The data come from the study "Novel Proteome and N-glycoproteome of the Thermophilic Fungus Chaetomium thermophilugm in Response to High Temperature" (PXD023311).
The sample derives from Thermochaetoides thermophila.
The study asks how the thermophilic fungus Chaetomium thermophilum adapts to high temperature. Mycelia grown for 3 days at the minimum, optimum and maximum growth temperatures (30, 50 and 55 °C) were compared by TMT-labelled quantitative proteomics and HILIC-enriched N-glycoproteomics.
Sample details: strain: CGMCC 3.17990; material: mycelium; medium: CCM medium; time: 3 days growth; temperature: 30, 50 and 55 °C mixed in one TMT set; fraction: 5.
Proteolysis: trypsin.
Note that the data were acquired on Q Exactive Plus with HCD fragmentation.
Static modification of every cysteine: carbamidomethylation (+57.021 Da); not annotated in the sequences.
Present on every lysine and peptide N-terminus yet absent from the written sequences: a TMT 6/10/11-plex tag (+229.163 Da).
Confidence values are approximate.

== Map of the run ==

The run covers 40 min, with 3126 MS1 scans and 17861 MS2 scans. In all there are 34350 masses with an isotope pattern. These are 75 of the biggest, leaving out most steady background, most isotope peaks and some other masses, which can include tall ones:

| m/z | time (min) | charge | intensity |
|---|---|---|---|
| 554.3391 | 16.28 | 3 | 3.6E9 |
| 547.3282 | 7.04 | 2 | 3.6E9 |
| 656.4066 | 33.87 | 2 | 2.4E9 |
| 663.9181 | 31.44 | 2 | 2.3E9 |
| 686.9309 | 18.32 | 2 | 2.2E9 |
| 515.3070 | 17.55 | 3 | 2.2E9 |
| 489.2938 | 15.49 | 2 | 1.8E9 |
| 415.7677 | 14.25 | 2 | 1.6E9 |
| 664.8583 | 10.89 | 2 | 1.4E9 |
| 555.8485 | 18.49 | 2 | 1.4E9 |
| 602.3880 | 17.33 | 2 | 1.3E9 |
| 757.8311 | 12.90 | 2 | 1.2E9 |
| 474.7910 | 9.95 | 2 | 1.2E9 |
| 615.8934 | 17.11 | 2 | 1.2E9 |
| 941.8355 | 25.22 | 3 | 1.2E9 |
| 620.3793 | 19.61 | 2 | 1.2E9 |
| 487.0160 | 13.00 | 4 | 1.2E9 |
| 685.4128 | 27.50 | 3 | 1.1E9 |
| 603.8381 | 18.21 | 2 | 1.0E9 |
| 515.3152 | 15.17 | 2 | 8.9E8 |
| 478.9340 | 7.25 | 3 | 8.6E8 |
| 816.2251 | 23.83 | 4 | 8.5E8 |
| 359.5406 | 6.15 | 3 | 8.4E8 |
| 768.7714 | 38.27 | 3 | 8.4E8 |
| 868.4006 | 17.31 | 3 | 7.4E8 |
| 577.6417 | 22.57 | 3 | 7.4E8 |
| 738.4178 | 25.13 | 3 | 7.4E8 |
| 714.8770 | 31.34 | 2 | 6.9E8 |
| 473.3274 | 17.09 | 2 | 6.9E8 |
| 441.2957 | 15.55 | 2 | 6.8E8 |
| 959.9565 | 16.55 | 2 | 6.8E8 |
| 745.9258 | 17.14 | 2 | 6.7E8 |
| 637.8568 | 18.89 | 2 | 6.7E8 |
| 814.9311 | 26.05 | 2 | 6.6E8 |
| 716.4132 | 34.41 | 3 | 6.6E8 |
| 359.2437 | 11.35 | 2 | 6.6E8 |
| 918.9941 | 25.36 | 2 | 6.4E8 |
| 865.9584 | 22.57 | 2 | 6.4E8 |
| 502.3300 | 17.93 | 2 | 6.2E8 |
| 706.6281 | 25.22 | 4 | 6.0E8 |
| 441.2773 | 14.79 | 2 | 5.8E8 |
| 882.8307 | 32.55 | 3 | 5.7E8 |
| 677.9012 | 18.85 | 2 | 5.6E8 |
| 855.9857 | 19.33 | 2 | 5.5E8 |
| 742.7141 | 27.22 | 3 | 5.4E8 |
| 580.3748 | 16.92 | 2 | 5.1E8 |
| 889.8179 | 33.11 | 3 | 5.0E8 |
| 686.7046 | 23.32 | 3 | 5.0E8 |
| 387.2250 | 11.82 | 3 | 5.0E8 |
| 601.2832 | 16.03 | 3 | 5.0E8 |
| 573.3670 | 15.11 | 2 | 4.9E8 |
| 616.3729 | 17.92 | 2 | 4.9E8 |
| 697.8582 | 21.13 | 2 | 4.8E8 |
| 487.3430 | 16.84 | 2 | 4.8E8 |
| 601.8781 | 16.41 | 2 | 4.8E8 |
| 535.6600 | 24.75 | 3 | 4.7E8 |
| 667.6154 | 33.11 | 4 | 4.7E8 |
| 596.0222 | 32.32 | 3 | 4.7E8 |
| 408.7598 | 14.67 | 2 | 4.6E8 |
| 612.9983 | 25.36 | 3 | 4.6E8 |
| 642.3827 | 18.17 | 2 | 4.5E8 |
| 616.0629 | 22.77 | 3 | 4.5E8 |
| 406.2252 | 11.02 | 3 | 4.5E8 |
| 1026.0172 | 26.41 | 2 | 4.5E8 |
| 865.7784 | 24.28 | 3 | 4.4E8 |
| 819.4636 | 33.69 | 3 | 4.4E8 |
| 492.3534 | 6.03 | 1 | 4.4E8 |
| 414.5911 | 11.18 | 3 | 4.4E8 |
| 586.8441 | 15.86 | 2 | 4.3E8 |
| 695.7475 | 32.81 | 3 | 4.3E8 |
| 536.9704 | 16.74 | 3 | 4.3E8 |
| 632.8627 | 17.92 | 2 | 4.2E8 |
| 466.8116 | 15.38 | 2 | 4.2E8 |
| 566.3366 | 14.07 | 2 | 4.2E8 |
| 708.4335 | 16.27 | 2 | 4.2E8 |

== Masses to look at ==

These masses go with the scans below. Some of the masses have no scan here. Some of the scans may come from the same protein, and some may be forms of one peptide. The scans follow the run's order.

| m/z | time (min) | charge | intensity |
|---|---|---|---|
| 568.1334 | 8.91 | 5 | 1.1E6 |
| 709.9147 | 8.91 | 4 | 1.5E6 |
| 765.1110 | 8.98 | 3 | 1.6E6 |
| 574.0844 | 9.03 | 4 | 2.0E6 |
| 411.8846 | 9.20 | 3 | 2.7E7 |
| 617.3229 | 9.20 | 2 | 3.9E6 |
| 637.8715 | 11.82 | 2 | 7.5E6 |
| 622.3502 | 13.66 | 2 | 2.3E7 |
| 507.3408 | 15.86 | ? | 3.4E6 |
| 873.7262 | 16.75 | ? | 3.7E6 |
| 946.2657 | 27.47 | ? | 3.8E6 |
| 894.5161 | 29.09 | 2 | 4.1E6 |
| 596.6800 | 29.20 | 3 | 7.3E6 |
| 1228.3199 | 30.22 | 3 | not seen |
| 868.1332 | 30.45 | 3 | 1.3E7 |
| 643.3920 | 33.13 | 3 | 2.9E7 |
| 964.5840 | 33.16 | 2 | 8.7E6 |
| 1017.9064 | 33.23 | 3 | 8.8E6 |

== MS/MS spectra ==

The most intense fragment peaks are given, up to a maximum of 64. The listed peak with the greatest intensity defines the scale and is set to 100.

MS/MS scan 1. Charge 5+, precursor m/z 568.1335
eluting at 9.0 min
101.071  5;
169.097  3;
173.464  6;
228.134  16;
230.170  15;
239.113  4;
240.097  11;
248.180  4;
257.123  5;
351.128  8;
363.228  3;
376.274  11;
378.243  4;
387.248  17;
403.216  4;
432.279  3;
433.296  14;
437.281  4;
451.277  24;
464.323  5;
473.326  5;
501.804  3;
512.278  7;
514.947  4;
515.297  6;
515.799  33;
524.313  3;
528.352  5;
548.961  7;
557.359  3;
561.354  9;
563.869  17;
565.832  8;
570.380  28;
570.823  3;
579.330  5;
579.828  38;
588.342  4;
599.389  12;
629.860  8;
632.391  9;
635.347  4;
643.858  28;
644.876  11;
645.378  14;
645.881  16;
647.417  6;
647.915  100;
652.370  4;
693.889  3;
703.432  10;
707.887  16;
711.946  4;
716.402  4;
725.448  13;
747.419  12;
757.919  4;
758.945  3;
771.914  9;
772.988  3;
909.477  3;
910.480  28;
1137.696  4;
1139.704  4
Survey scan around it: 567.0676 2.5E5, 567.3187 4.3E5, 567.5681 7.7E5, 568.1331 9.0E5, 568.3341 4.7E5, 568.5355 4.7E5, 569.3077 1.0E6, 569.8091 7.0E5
Explained peaks:
376.274 y1
473.326 y2
570.380 y3
464.323 y4²⁺
528.352 y5²⁺
563.869 y6²⁺
599.389 y7²⁺
647.915 y8²⁺
432.279 y8³⁺
711.946 y9²⁺
387.248 b3²⁺
451.277 b4²⁺
515.799 b5²⁺
579.828 b6²⁺
643.858 b7²⁺
707.887 b8²⁺
771.914 b9²⁺
703.432 y9-NH3²⁺
378.243 b3-H2O²⁺
570.823 b6-H2O²⁺
635.347 b7-NH3²⁺
169.097 internal-PA
257.123 internal-QQ
557.359 internal-AQK
725.448 internal-PAAQK
101.071 Imm-Q
230.170 cleaved tag
Candidate: EGKQEQQQQPAAQKPPK
P(correct): 99%
Source protein: tRNA ligase (CTHT_0034810, G0S6G2, Chaetomium thermophilum)

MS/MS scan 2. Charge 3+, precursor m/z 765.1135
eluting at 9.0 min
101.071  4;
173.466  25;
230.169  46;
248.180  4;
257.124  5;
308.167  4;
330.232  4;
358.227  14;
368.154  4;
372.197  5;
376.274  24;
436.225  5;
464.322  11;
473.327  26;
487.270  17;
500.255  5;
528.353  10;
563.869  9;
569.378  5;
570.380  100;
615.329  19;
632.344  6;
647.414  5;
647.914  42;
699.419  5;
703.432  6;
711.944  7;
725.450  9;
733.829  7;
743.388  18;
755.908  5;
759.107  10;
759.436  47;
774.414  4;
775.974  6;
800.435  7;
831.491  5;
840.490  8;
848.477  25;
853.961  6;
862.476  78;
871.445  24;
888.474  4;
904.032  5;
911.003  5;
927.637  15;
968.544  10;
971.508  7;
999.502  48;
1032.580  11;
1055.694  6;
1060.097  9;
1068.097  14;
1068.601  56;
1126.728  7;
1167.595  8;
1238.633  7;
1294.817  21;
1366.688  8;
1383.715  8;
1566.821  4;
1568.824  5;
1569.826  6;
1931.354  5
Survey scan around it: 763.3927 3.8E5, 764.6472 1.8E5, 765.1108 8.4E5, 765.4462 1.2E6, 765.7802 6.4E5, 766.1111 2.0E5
Relative to scan 1, this peptide measures about 543.31 Da lighter. The peaks in common include scan 1's y1, y2, y3, y4²⁺, y5²⁺, y6²⁺, y8²⁺ and y9²⁺.
Explained peaks:
376.274 y1
473.327 y2
570.380 y3
927.637 y4
464.322 y4²⁺
1055.694 y5
528.353 y5²⁺
1126.728 y6
563.869 y6²⁺
1294.817 y8
647.914 y8²⁺
711.944 y9²⁺
775.974 y10²⁺
904.032 y12²⁺
968.544 y13²⁺
358.227 b1
487.270 b2
615.329 b3
743.388 b4
871.445 b5
999.502 b6
1167.595 b8
1238.633 b9
1366.688 b10
862.476 b11²⁺
911.003 b12²⁺
703.432 y9-NH3²⁺
831.491 y11-NH3²⁺
853.961 b11-NH3²⁺
330.232 a1
971.508 a6
759.107 prec-H2O³⁺
759.436 prec-NH3³⁺
257.124 internal-QQ
725.450 internal-PAAQK
101.071 Imm-Q
230.169 cleaved tag
Candidate: QEQQQQPAAQKPPK
P(correct): 99%
Source protein: tRNA ligase (CTHT_0034810, G0S6G2, Chaetomium thermophilum)

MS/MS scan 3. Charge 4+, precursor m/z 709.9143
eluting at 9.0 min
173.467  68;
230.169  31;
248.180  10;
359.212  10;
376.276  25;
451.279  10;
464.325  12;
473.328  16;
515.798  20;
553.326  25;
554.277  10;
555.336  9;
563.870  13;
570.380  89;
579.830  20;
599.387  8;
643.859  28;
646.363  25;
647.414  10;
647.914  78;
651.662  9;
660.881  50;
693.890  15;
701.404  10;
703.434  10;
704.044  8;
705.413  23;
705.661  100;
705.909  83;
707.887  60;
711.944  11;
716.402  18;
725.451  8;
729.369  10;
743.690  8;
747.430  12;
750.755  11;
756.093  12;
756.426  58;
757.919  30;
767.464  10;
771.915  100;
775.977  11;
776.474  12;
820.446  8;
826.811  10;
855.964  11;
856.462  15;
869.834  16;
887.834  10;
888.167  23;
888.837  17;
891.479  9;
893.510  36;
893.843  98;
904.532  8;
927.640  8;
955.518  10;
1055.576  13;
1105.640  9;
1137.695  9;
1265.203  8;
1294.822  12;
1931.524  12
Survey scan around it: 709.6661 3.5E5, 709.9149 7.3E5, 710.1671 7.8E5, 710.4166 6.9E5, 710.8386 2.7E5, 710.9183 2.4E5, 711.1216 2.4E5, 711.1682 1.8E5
The same neutral mass as scan 1, at another charge and at about the same time. Recurring here: scan 1's y1, y2, y3, y4²⁺, y6²⁺, y7²⁺, y8²⁺ and y9²⁺.
Explained peaks:
376.276 y1
473.328 y2
570.380 y3
927.640 y4
464.325 y4²⁺
563.870 y6²⁺
599.387 y7²⁺
1294.822 y8
647.914 y8²⁺
711.944 y9²⁺
775.977 y10²⁺
826.811 y16³⁺
359.212 b1
451.279 b4²⁺
515.798 b5²⁺
579.830 b6²⁺
643.859 b7²⁺
707.887 b8²⁺
771.915 b9²⁺
820.446 b10²⁺
855.964 b11²⁺
891.479 b12²⁺
955.518 b13²⁺
756.426 b14³⁺
703.434 y9-NH3²⁺
767.464 y10-NH3²⁺
705.413 prec-H2O⁴⁺
705.661 prec-NH3⁴⁺
725.451 internal-PAAQK
230.169 cleaved tag
705.909 prec-NH3⁴⁺+i
776.474 y10²⁺+i
856.462 b11²⁺+i
Candidate: EGKQEQQQQPAAQKPPK
P(correct): 99%
Source protein: tRNA ligase (CTHT_0034810, G0S6G2, Chaetomium thermophilum)

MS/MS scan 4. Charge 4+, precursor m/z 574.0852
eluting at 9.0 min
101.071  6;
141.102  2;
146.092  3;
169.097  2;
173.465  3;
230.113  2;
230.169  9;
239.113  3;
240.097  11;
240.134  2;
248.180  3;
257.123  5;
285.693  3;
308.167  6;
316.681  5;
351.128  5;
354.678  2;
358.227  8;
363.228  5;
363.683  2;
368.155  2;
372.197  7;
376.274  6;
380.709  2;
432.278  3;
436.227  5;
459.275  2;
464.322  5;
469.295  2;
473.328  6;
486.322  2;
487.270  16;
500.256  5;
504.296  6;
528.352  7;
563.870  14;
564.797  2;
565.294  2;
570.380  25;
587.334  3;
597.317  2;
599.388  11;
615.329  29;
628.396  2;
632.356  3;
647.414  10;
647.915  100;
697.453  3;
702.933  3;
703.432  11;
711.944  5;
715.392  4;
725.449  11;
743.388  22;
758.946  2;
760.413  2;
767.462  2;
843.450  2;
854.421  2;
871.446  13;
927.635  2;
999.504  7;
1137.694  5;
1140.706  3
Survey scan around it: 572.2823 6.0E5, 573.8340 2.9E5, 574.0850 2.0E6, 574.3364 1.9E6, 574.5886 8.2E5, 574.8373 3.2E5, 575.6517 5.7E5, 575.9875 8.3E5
Same neutral mass as scan 2, at another charge and at about the same time. Recurring here: scan 2's y2, y3, y4, y4²⁺, y5²⁺, y6²⁺, y8²⁺ and y9²⁺.
Explained peaks:
376.274 y1
473.328 y2
570.380 y3
285.693 y3²⁺
927.635 y4
464.322 y4²⁺
528.352 y5²⁺
563.870 y6²⁺
599.388 y7²⁺
647.915 y8²⁺
432.278 y8³⁺
711.944 y9²⁺
358.227 b1
487.270 b2
615.329 b3
743.388 b4
871.446 b5
999.504 b6
703.432 y9-NH3²⁺
767.462 y10-NH3²⁺
597.317 b3-H2O
854.421 b5-NH3
459.275 a2
587.334 a3
715.392 a4
843.450 a5
141.102 internal-PA-CO
169.097 internal-PA
240.134 internal-PAA
257.123 internal-QQ
486.322 internal-QK
628.396 internal-AAQK
725.449 internal-PAAQK
101.071 Imm-Q
230.169 cleaved tag
Candidate: QEQQQQPAAQKPPK
P(correct): 99%
Source protein: tRNA ligase (CTHT_0034810, G0S6G2, Chaetomium thermophilum)

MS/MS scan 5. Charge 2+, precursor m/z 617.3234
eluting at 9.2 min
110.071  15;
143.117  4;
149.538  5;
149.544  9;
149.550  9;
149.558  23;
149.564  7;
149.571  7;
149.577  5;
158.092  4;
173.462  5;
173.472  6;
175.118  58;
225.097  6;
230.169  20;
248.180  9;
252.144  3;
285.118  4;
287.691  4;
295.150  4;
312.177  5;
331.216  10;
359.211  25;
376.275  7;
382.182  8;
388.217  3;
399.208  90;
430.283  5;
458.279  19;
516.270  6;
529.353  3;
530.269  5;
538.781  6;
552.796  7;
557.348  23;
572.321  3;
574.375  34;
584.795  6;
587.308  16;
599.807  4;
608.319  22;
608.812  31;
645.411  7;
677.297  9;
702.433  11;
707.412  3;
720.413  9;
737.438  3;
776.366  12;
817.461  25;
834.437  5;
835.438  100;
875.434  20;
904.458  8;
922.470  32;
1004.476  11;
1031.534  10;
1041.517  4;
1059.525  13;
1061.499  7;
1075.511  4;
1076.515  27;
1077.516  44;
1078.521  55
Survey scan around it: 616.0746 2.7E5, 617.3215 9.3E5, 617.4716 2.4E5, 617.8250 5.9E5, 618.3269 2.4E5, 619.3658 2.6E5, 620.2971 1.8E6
Explained peaks:
175.118 y1
312.177 y2
399.208 y3
677.297 y5
776.366 y6
875.434 y7
359.211 b1
458.279 b2
557.348 b3
720.413 b4
835.438 b5
922.470 b6
1059.525 b7
530.269 b7²⁺
158.092 y1-NH3
295.150 y2-NH3
382.182 y3-NH3
904.458 b6-H2O
1041.517 b7-H2O
331.216 a1
430.283 a2
529.353 a3
1031.534 a7
608.319 prec-H2O²⁺
608.812 prec-NH3²⁺
225.097 internal-SH
110.071 Imm-H
230.169 cleaved tag
Candidate: EVVYDSHR
P(correct): 99%
Source protein: DUF8035 domain-containing protein (CTHT_0014550, G0S1R6, Chaetomium thermophilum)

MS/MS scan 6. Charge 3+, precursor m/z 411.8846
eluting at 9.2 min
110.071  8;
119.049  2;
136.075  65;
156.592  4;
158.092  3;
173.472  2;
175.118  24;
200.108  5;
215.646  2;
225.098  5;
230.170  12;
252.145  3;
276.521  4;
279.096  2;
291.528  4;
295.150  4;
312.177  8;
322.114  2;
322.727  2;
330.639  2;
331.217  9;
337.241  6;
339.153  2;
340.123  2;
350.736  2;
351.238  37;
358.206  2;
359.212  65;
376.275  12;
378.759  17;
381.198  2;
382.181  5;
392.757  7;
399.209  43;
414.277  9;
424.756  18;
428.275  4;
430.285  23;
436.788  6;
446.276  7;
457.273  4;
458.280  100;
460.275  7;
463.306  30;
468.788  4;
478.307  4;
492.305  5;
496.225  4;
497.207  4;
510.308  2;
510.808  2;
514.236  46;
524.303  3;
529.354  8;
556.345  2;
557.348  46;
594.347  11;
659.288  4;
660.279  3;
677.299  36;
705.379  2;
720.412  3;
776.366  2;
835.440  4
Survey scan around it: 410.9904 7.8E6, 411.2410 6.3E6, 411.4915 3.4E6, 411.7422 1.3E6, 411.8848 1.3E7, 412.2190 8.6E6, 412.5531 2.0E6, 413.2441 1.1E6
Same neutral mass as scan 5, at another charge and at about the same time. Recurring here: that scan's b3, b4, b5, y1, y2, y3, y5 and y6.
Explained peaks:
175.118 y1
312.177 y2
156.592 y2²⁺
399.209 y3
200.108 y3²⁺
514.236 y4
677.299 y5
339.153 y5²⁺
776.366 y6
359.212 b1
458.280 b2
557.348 b3
720.412 b4
835.440 b5
158.092 y1-NH3
295.150 y2-NH3
381.198 y3-H2O
382.181 y3-NH3
496.225 y4-H2O
497.207 y4-NH3
659.288 y5-H2O
330.639 y5-NH3²⁺
331.217 a1
430.285 a2
529.354 a3
225.098 internal-SH
279.096 internal-YD
322.114 internal-DSH-H2O
340.123 internal-DSH
110.071 Imm-H
136.075 Imm-Y
230.170 cleaved tag
Candidate: EVVYDSHR
P(correct): 99%
Source protein: DUF8035 domain-containing protein (CTHT_0014550, G0S1R6, Chaetomium thermophilum)

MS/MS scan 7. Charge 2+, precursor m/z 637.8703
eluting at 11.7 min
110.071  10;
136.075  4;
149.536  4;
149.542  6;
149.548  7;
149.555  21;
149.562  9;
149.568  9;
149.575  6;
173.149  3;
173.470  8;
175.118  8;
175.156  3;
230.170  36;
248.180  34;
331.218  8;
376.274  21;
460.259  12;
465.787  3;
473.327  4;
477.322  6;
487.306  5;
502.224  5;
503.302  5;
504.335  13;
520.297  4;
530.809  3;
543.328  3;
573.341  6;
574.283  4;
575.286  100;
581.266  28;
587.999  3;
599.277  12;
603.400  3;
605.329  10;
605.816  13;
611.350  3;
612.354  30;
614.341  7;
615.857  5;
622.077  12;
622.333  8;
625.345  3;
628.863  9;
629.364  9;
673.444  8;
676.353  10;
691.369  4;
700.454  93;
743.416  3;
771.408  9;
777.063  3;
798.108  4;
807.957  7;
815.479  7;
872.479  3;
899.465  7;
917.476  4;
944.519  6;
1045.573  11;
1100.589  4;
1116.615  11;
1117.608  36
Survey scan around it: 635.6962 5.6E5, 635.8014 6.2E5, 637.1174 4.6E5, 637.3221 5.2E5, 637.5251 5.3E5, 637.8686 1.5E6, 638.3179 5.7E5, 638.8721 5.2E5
Explained peaks:
376.274 y1
504.335 y2
603.400 y3
700.454 y4
815.479 y5
944.519 y6
331.218 b1
460.259 b2
575.286 b3
771.408 b5
899.465 b6
487.306 y2-NH3
743.416 a5
628.863 prec-H2O²⁺
230.170 cleaved tag
629.364 prec-H2O²⁺+i
Candidate: TEDPVQK
P(correct): 99%
Source protein: Probable methionine--tRNA ligase, mitochondrial (CTHT_0061510, G0SFC0, Chaetomium thermophilum)

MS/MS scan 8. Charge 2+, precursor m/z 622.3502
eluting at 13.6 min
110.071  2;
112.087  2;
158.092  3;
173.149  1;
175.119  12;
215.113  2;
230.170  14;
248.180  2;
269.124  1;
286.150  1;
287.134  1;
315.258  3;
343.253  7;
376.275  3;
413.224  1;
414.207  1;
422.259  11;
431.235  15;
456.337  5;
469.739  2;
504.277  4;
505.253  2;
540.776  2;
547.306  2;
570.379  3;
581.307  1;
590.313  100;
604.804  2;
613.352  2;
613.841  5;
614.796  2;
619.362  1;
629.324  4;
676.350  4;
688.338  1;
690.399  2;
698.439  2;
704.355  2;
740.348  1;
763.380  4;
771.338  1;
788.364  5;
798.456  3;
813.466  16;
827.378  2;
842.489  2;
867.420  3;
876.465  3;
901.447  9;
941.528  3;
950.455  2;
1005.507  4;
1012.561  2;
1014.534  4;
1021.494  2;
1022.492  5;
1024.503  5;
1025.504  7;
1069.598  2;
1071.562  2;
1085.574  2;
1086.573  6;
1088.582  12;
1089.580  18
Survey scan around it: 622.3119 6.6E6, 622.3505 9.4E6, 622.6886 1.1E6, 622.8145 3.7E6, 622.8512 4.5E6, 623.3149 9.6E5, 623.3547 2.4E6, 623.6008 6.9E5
Explained peaks:
175.119 y1
431.235 y4
788.364 y7
901.447 y8
343.253 b1
456.337 b2
570.379 b3
698.439 b4
813.466 b5
941.528 b6
1012.561 b7
158.092 y1-NH3
215.113 y2-NH3
286.150 y3-NH3
413.224 y4-H2O
414.207 y4-NH3
771.338 y7-NH3
315.258 a1
613.841 prec-NH3²⁺
112.087 Imm-R-NH3
230.170 cleaved tag
Candidate: LLNQDQAGR
P(correct): 99%
Source protein: Putative mRNA decapping protein (CTHT_0038110, G0S8A3, Chaetomium thermophilum)

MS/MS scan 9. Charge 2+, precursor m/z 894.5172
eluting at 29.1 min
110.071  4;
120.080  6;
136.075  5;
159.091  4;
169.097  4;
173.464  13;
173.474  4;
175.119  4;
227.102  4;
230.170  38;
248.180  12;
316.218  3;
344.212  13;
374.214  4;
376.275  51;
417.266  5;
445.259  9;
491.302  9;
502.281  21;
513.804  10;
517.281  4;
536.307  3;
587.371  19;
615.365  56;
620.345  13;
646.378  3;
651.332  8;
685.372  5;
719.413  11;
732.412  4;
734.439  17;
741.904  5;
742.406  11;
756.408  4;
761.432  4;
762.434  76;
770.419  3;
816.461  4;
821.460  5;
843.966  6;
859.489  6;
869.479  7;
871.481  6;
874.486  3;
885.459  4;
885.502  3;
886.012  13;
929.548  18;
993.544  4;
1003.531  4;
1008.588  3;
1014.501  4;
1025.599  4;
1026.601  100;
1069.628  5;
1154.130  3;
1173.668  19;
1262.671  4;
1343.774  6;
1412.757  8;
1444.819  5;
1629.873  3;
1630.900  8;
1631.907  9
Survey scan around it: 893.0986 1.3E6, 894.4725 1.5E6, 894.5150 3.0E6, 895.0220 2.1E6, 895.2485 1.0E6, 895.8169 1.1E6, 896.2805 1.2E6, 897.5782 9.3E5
Explained peaks:
376.275 y1
491.302 y2
620.345 y3
719.413 y4
929.548 y6
1026.601 y7
513.804 y7²⁺
1173.668 y8
1343.774 y10
1444.819 y11
344.212 b1
445.259 b2
502.281 b3
615.365 b4
762.434 b5
859.489 b6
1069.628 b8
1412.757 b11
1008.588 y7-H2O
316.218 a1
417.266 a2
587.371 a4
734.439 a5
886.012 prec-NH3²⁺
536.307 internal-PPLVE
651.332 internal-PPLVED
120.080 Imm-F
230.170 cleaved tag
Candidate: NTGLFPPLVEDK
P(correct): 99%
Source protein: Probable methionine--tRNA ligase, mitochondrial (CTHT_0061510, G0SFC0, Chaetomium thermophilum)

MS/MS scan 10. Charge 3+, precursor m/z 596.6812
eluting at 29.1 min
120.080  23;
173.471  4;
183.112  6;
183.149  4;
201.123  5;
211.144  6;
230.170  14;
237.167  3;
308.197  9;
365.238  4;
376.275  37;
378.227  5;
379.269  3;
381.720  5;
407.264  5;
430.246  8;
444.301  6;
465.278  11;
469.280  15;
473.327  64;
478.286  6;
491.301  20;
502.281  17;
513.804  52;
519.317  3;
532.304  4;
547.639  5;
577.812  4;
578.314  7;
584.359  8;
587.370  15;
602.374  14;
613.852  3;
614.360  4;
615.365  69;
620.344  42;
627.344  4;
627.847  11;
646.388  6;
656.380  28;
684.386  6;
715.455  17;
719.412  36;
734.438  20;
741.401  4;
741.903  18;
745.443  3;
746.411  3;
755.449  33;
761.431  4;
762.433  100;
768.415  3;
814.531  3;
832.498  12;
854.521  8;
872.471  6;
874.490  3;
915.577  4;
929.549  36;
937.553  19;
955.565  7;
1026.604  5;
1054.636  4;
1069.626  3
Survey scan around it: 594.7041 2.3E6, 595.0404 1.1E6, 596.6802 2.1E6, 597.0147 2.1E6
Same neutral mass as scan 9, in a different charge state and at about the same time. Recurring here: scan 9's b8, y1, y2, y3, y4, y6, y7 and y7²⁺.
Explained peaks:
376.275 y1
491.301 y2
620.344 y3
719.412 y4
832.498 y5
929.549 y6
465.278 y6²⁺
1026.604 y7
513.804 y7²⁺
502.281 b3
615.365 b4
762.433 b5
1069.626 b8
587.370 a4
734.438 a5
183.149 internal-PL-CO
211.144 internal-PL
308.197 internal-PPL
407.264 internal-PPLV
120.080 Imm-F
230.170 cleaved tag
Candidate: NTGLFPPLVEDK
P(correct): 99%
Source protein: Probable methionine--tRNA ligase, mitochondrial (CTHT_0061510, G0SFC0, Chaetomium thermophilum)

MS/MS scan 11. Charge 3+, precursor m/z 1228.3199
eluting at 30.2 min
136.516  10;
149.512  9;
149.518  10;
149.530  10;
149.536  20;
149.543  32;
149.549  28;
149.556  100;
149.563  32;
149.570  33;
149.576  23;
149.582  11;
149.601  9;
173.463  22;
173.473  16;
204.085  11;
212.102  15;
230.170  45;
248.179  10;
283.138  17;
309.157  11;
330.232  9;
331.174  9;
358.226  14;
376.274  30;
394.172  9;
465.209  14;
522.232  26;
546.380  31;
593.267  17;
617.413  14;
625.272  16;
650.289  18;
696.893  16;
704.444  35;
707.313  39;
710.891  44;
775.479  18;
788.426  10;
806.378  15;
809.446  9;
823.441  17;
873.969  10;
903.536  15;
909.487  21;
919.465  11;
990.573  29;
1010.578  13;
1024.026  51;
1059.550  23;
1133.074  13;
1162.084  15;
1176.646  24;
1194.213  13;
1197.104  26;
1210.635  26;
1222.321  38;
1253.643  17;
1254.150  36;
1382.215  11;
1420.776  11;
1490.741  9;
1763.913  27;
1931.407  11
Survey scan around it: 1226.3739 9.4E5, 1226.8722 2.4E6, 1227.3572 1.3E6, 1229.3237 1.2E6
Explained peaks:
376.274 y1
546.380 y3
617.413 y4
704.444 y5
775.479 y6
903.536 y7
990.573 y8
1176.646 y9
358.226 b1
919.465 b8
1420.776 b11
710.891 b11²⁺
823.441 b14²⁺
873.969 b15²⁺
909.487 b16²⁺
1024.026 b19²⁺
1059.550 b20²⁺
1133.074 b21²⁺
1197.104 b23²⁺
1253.643 b24²⁺
809.446 y14-H2O²⁺
330.232 a1
1222.321 prec-NH3³⁺
230.170 cleaved tag
1254.150 b24²⁺+i
Candidate: QSTASSGAGSKPGATAGGDAFGALWSQASAGLK as its M+1 isotope
P(correct): 99%
Source protein: ENTH domain-containing protein (CTHT_0055380, G0SBZ9, Chaetomium thermophilum)

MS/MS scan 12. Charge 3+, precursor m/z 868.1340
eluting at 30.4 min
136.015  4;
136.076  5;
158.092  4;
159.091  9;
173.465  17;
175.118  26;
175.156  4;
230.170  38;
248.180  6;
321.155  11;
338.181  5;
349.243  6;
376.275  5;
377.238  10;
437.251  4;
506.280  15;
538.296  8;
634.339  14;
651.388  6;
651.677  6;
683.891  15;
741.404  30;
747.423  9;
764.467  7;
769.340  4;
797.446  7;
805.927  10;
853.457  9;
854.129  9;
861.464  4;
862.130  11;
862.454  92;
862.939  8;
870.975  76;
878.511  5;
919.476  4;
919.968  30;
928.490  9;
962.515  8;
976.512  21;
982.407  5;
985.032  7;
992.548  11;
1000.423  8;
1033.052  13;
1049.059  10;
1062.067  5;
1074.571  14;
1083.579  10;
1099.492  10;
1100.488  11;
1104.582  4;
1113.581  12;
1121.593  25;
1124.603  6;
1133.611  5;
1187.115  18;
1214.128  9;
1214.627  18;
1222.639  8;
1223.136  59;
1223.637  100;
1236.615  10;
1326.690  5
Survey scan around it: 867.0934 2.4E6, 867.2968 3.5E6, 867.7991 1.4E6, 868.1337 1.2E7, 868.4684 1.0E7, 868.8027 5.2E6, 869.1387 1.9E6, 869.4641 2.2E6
Explained peaks:
175.118 y1
338.181 y2
437.251 y3
538.296 y4
651.388 y5
764.467 y6
878.511 y7
992.548 y8
1121.593 y9
1236.615 y10
797.446 y11²⁺
870.975 y12²⁺
928.490 y13²⁺
985.032 y14²⁺
1049.059 y15²⁺
1113.581 y16²⁺
377.238 b1
506.280 b2
634.339 b3
747.423 b4
862.454 b5
683.891 b7²⁺
741.404 b8²⁺
805.927 b9²⁺
862.939 b10²⁺
919.968 b11²⁺
976.512 b12²⁺
1033.052 b13²⁺
1083.579 b14²⁺
158.092 y1-NH3
321.155 y2-NH3
919.476 y13-H2O²⁺
1074.571 b14-H2O²⁺
1124.603 b15-NH3²⁺
349.243 a1
862.130 prec-H2O³⁺
136.076 Imm-Y
230.170 cleaved tag
Candidate: FEQLDFKDENNLLTVYR
P(correct): 99%
Source protein: Importin N-terminal domain-containing protein (CTHT_0011710, G0S0Y8, Chaetomium thermophilum)

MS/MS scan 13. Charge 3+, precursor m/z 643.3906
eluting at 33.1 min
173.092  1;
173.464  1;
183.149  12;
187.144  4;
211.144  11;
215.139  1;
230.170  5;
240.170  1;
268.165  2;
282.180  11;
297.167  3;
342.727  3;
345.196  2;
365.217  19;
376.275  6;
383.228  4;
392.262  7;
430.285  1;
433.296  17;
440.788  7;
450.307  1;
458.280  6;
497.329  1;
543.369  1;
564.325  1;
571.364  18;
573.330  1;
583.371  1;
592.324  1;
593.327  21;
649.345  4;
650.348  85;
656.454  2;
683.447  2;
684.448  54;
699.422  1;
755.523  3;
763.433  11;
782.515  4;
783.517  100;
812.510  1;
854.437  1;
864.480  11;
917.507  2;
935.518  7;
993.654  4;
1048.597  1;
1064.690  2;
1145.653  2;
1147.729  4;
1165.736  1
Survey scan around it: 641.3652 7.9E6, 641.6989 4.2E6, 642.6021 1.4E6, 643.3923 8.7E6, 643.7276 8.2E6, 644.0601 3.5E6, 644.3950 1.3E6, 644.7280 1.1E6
Explained peaks:
376.275 y1
433.296 y2
593.327 y3
297.167 y3²⁺
650.348 y4
763.433 y5
864.480 y6
935.518 y7
1048.597 y8
1145.653 y9
573.330 y9²⁺
345.196 b1
458.280 b2
571.364 b3
684.448 b4
783.517 b5
993.654 b7
1064.690 b8
1165.736 b9
917.507 y7-H2O
564.325 y9-H2O²⁺
1147.729 b9-H2O
430.285 a2
543.369 a3
656.454 a4
755.523 a5
173.092 internal-AT
183.149 internal-PI-CO
187.144 internal-TI-CO
211.144 internal-PI
215.139 internal-TI
282.180 internal-PIA
383.228 internal-PIAT
230.170 cleaved tag
Candidate: DIILVPIATIGCGK
P(correct): 99%
Source protein: tRNA ligase (CTHT_0034810, G0S6G2, Chaetomium thermophilum)

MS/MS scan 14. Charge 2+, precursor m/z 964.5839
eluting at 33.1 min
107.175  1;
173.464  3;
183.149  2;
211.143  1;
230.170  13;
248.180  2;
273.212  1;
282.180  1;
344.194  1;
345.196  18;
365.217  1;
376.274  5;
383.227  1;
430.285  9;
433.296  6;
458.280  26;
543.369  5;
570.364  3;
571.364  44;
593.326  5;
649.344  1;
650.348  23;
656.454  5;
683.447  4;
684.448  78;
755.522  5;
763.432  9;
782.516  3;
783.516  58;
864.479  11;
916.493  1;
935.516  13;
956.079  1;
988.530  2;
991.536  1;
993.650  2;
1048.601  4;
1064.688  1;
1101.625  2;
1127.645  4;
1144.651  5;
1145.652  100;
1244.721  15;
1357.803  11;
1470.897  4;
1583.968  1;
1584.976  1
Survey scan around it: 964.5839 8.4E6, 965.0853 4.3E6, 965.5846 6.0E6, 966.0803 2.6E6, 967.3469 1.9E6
The same neutral mass as scan 13, in a different charge state and at about the same time. Shared peaks include scan 13's y2, y3, y4, y5, y6, y7, y8 and y9.
Explained peaks:
376.274 y1
433.296 y2
593.326 y3
650.348 y4
763.432 y5
864.479 y6
935.516 y7
1048.601 y8
1145.652 y9
1244.721 y10
1357.803 y11
1470.897 y12
1583.968 y13
345.196 b1
458.280 b2
571.364 b3
684.448 b4
783.516 b5
993.650 b7
1064.688 b8
1127.645 y9-H2O
430.285 a2
543.369 a3
656.454 a4
755.522 a5
956.079 prec-NH3²⁺
183.149 internal-PI-CO
211.143 internal-PI
282.180 internal-PIA
383.227 internal-PIAT
230.170 cleaved tag
1584.976 y13+i
Candidate: DIILVPIATIGCGK
P(correct): 99%
Source protein: tRNA ligase (CTHT_0034810, G0S6G2, Chaetomium thermophilum)

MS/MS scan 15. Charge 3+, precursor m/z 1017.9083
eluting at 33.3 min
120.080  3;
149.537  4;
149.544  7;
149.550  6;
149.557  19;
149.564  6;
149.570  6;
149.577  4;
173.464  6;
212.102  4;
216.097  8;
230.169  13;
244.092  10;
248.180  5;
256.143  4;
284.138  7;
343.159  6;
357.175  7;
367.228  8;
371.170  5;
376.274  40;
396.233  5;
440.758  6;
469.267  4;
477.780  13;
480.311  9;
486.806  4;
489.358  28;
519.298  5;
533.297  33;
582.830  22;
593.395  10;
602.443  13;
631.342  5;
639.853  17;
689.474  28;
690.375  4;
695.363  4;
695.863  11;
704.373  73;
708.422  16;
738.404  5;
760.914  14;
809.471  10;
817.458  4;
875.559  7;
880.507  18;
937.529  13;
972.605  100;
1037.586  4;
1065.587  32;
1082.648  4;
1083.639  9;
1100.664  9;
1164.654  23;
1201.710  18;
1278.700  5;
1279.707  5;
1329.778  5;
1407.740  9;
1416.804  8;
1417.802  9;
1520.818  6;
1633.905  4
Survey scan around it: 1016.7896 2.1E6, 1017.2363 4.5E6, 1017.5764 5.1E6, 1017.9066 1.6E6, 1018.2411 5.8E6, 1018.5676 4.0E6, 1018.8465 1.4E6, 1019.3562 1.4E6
Explained peaks:
376.274 y1
489.358 y2
602.443 y3
689.474 y4
875.559 y5
972.605 y6
486.806 y6²⁺
1100.664 y7
1201.710 y8
1329.778 y9
1416.804 y10
367.228 b1
480.311 b2
593.395 b3
708.422 b4
809.471 b5
880.507 b6
440.758 b6²⁺
937.529 b7
469.267 b7²⁺
1065.587 b8
533.297 b8²⁺
1164.654 b9
582.830 b9²⁺
1278.700 b10
639.853 b10²⁺
1407.740 b11
704.373 b11²⁺
1520.818 b12
760.914 b12²⁺
1633.905 b13
817.458 b13²⁺
1082.648 y7-H2O
1083.639 y7-NH3
396.233 b5-H2O²⁺
631.342 b10-NH3²⁺
695.363 b11-H2O²⁺
695.863 b11-NH3²⁺
1037.586 a8
216.097 internal-SQ
244.092 internal-NE
256.143 internal-PW-CO
284.138 internal-PW
343.159 internal-VNE
357.175 internal-NEL
371.170 internal-PWS
230.169 cleaved tag
1279.707 b10+i
1417.802 y10+i
Candidate: HIIDTAGQVNELLSQTQPWSLIK as its M+2 isotope
P(correct): 99%
Source protein: Probable methionine--tRNA ligase, mitochondrial (CTHT_0061510, G0SFC0, Chaetomium thermophilum)

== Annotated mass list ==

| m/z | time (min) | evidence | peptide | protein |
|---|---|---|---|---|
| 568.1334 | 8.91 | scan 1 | EGKQEQQQQPAAQKPPK | tRNA ligase (G0S6G2) |
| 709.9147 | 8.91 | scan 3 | EGKQEQQQQPAAQKPPK | tRNA ligase (G0S6G2) |
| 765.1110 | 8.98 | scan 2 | QEQQQQPAAQKPPK | tRNA ligase (G0S6G2) |
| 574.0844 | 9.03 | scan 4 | QEQQQQPAAQKPPK | tRNA ligase (G0S6G2) |
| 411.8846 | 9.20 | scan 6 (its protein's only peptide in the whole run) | EVVYDSHR | DUF8035 domain-containing protein (G0S1R6) (rests on one peptide) |
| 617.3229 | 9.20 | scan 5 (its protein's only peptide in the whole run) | EVVYDSHR | DUF8035 domain-containing protein (G0S1R6) (rests on one peptide) |
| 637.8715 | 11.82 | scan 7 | TEDPVQK | Probable methionine--tRNA ligase, mitochondrial (G0SFC0) |
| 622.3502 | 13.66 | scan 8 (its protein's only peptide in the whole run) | LLNQDQAGR | Putative mRNA decapping protein (G0S8A3) (rests on one peptide) |
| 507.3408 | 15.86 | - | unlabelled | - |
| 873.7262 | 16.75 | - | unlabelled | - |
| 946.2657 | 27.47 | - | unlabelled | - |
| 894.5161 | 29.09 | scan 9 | NTGLFPPLVEDK | Probable methionine--tRNA ligase, mitochondrial (G0SFC0) |
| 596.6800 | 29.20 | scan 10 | NTGLFPPLVEDK | Probable methionine--tRNA ligase, mitochondrial (G0SFC0) |
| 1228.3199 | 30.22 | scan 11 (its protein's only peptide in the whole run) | QSTASSGAGSKPGATAGGDAFGALWSQASAGLK as its M+1 isotope | ENTH domain-containing protein (G0SBZ9) (rests on one peptide) |
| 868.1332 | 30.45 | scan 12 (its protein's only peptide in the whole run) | FEQLDFKDENNLLTVYR | Importin N-terminal domain-containing protein (G0S0Y8) (rests on one peptide) |
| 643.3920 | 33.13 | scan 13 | DIILVPIATIGCGK | tRNA ligase (G0S6G2) |
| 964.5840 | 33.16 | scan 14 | DIILVPIATIGCGK | tRNA ligase (G0S6G2) |
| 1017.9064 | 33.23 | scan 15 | HIIDTAGQVNELLSQTQPWSLIK as its M+2 isotope | Probable methionine--tRNA ligase, mitochondrial (G0SFC0) |

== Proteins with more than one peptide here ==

- Scans 1, 2, 3, 4, 13 and 14: 3 peptides of tRNA ligase (CTHT_0034810, G0S6G2, Chaetomium thermophilum). These scans cover residues 417-430 and 637-653 of its 846 residues.
- Scans 7, 9, 10 and 15: 3 peptides of Probable methionine--tRNA ligase, mitochondrial (CTHT_0061510, G0SFC0, Chaetomium thermophilum). These scans cover residues 424-453 and 521-532 of its 556 residues.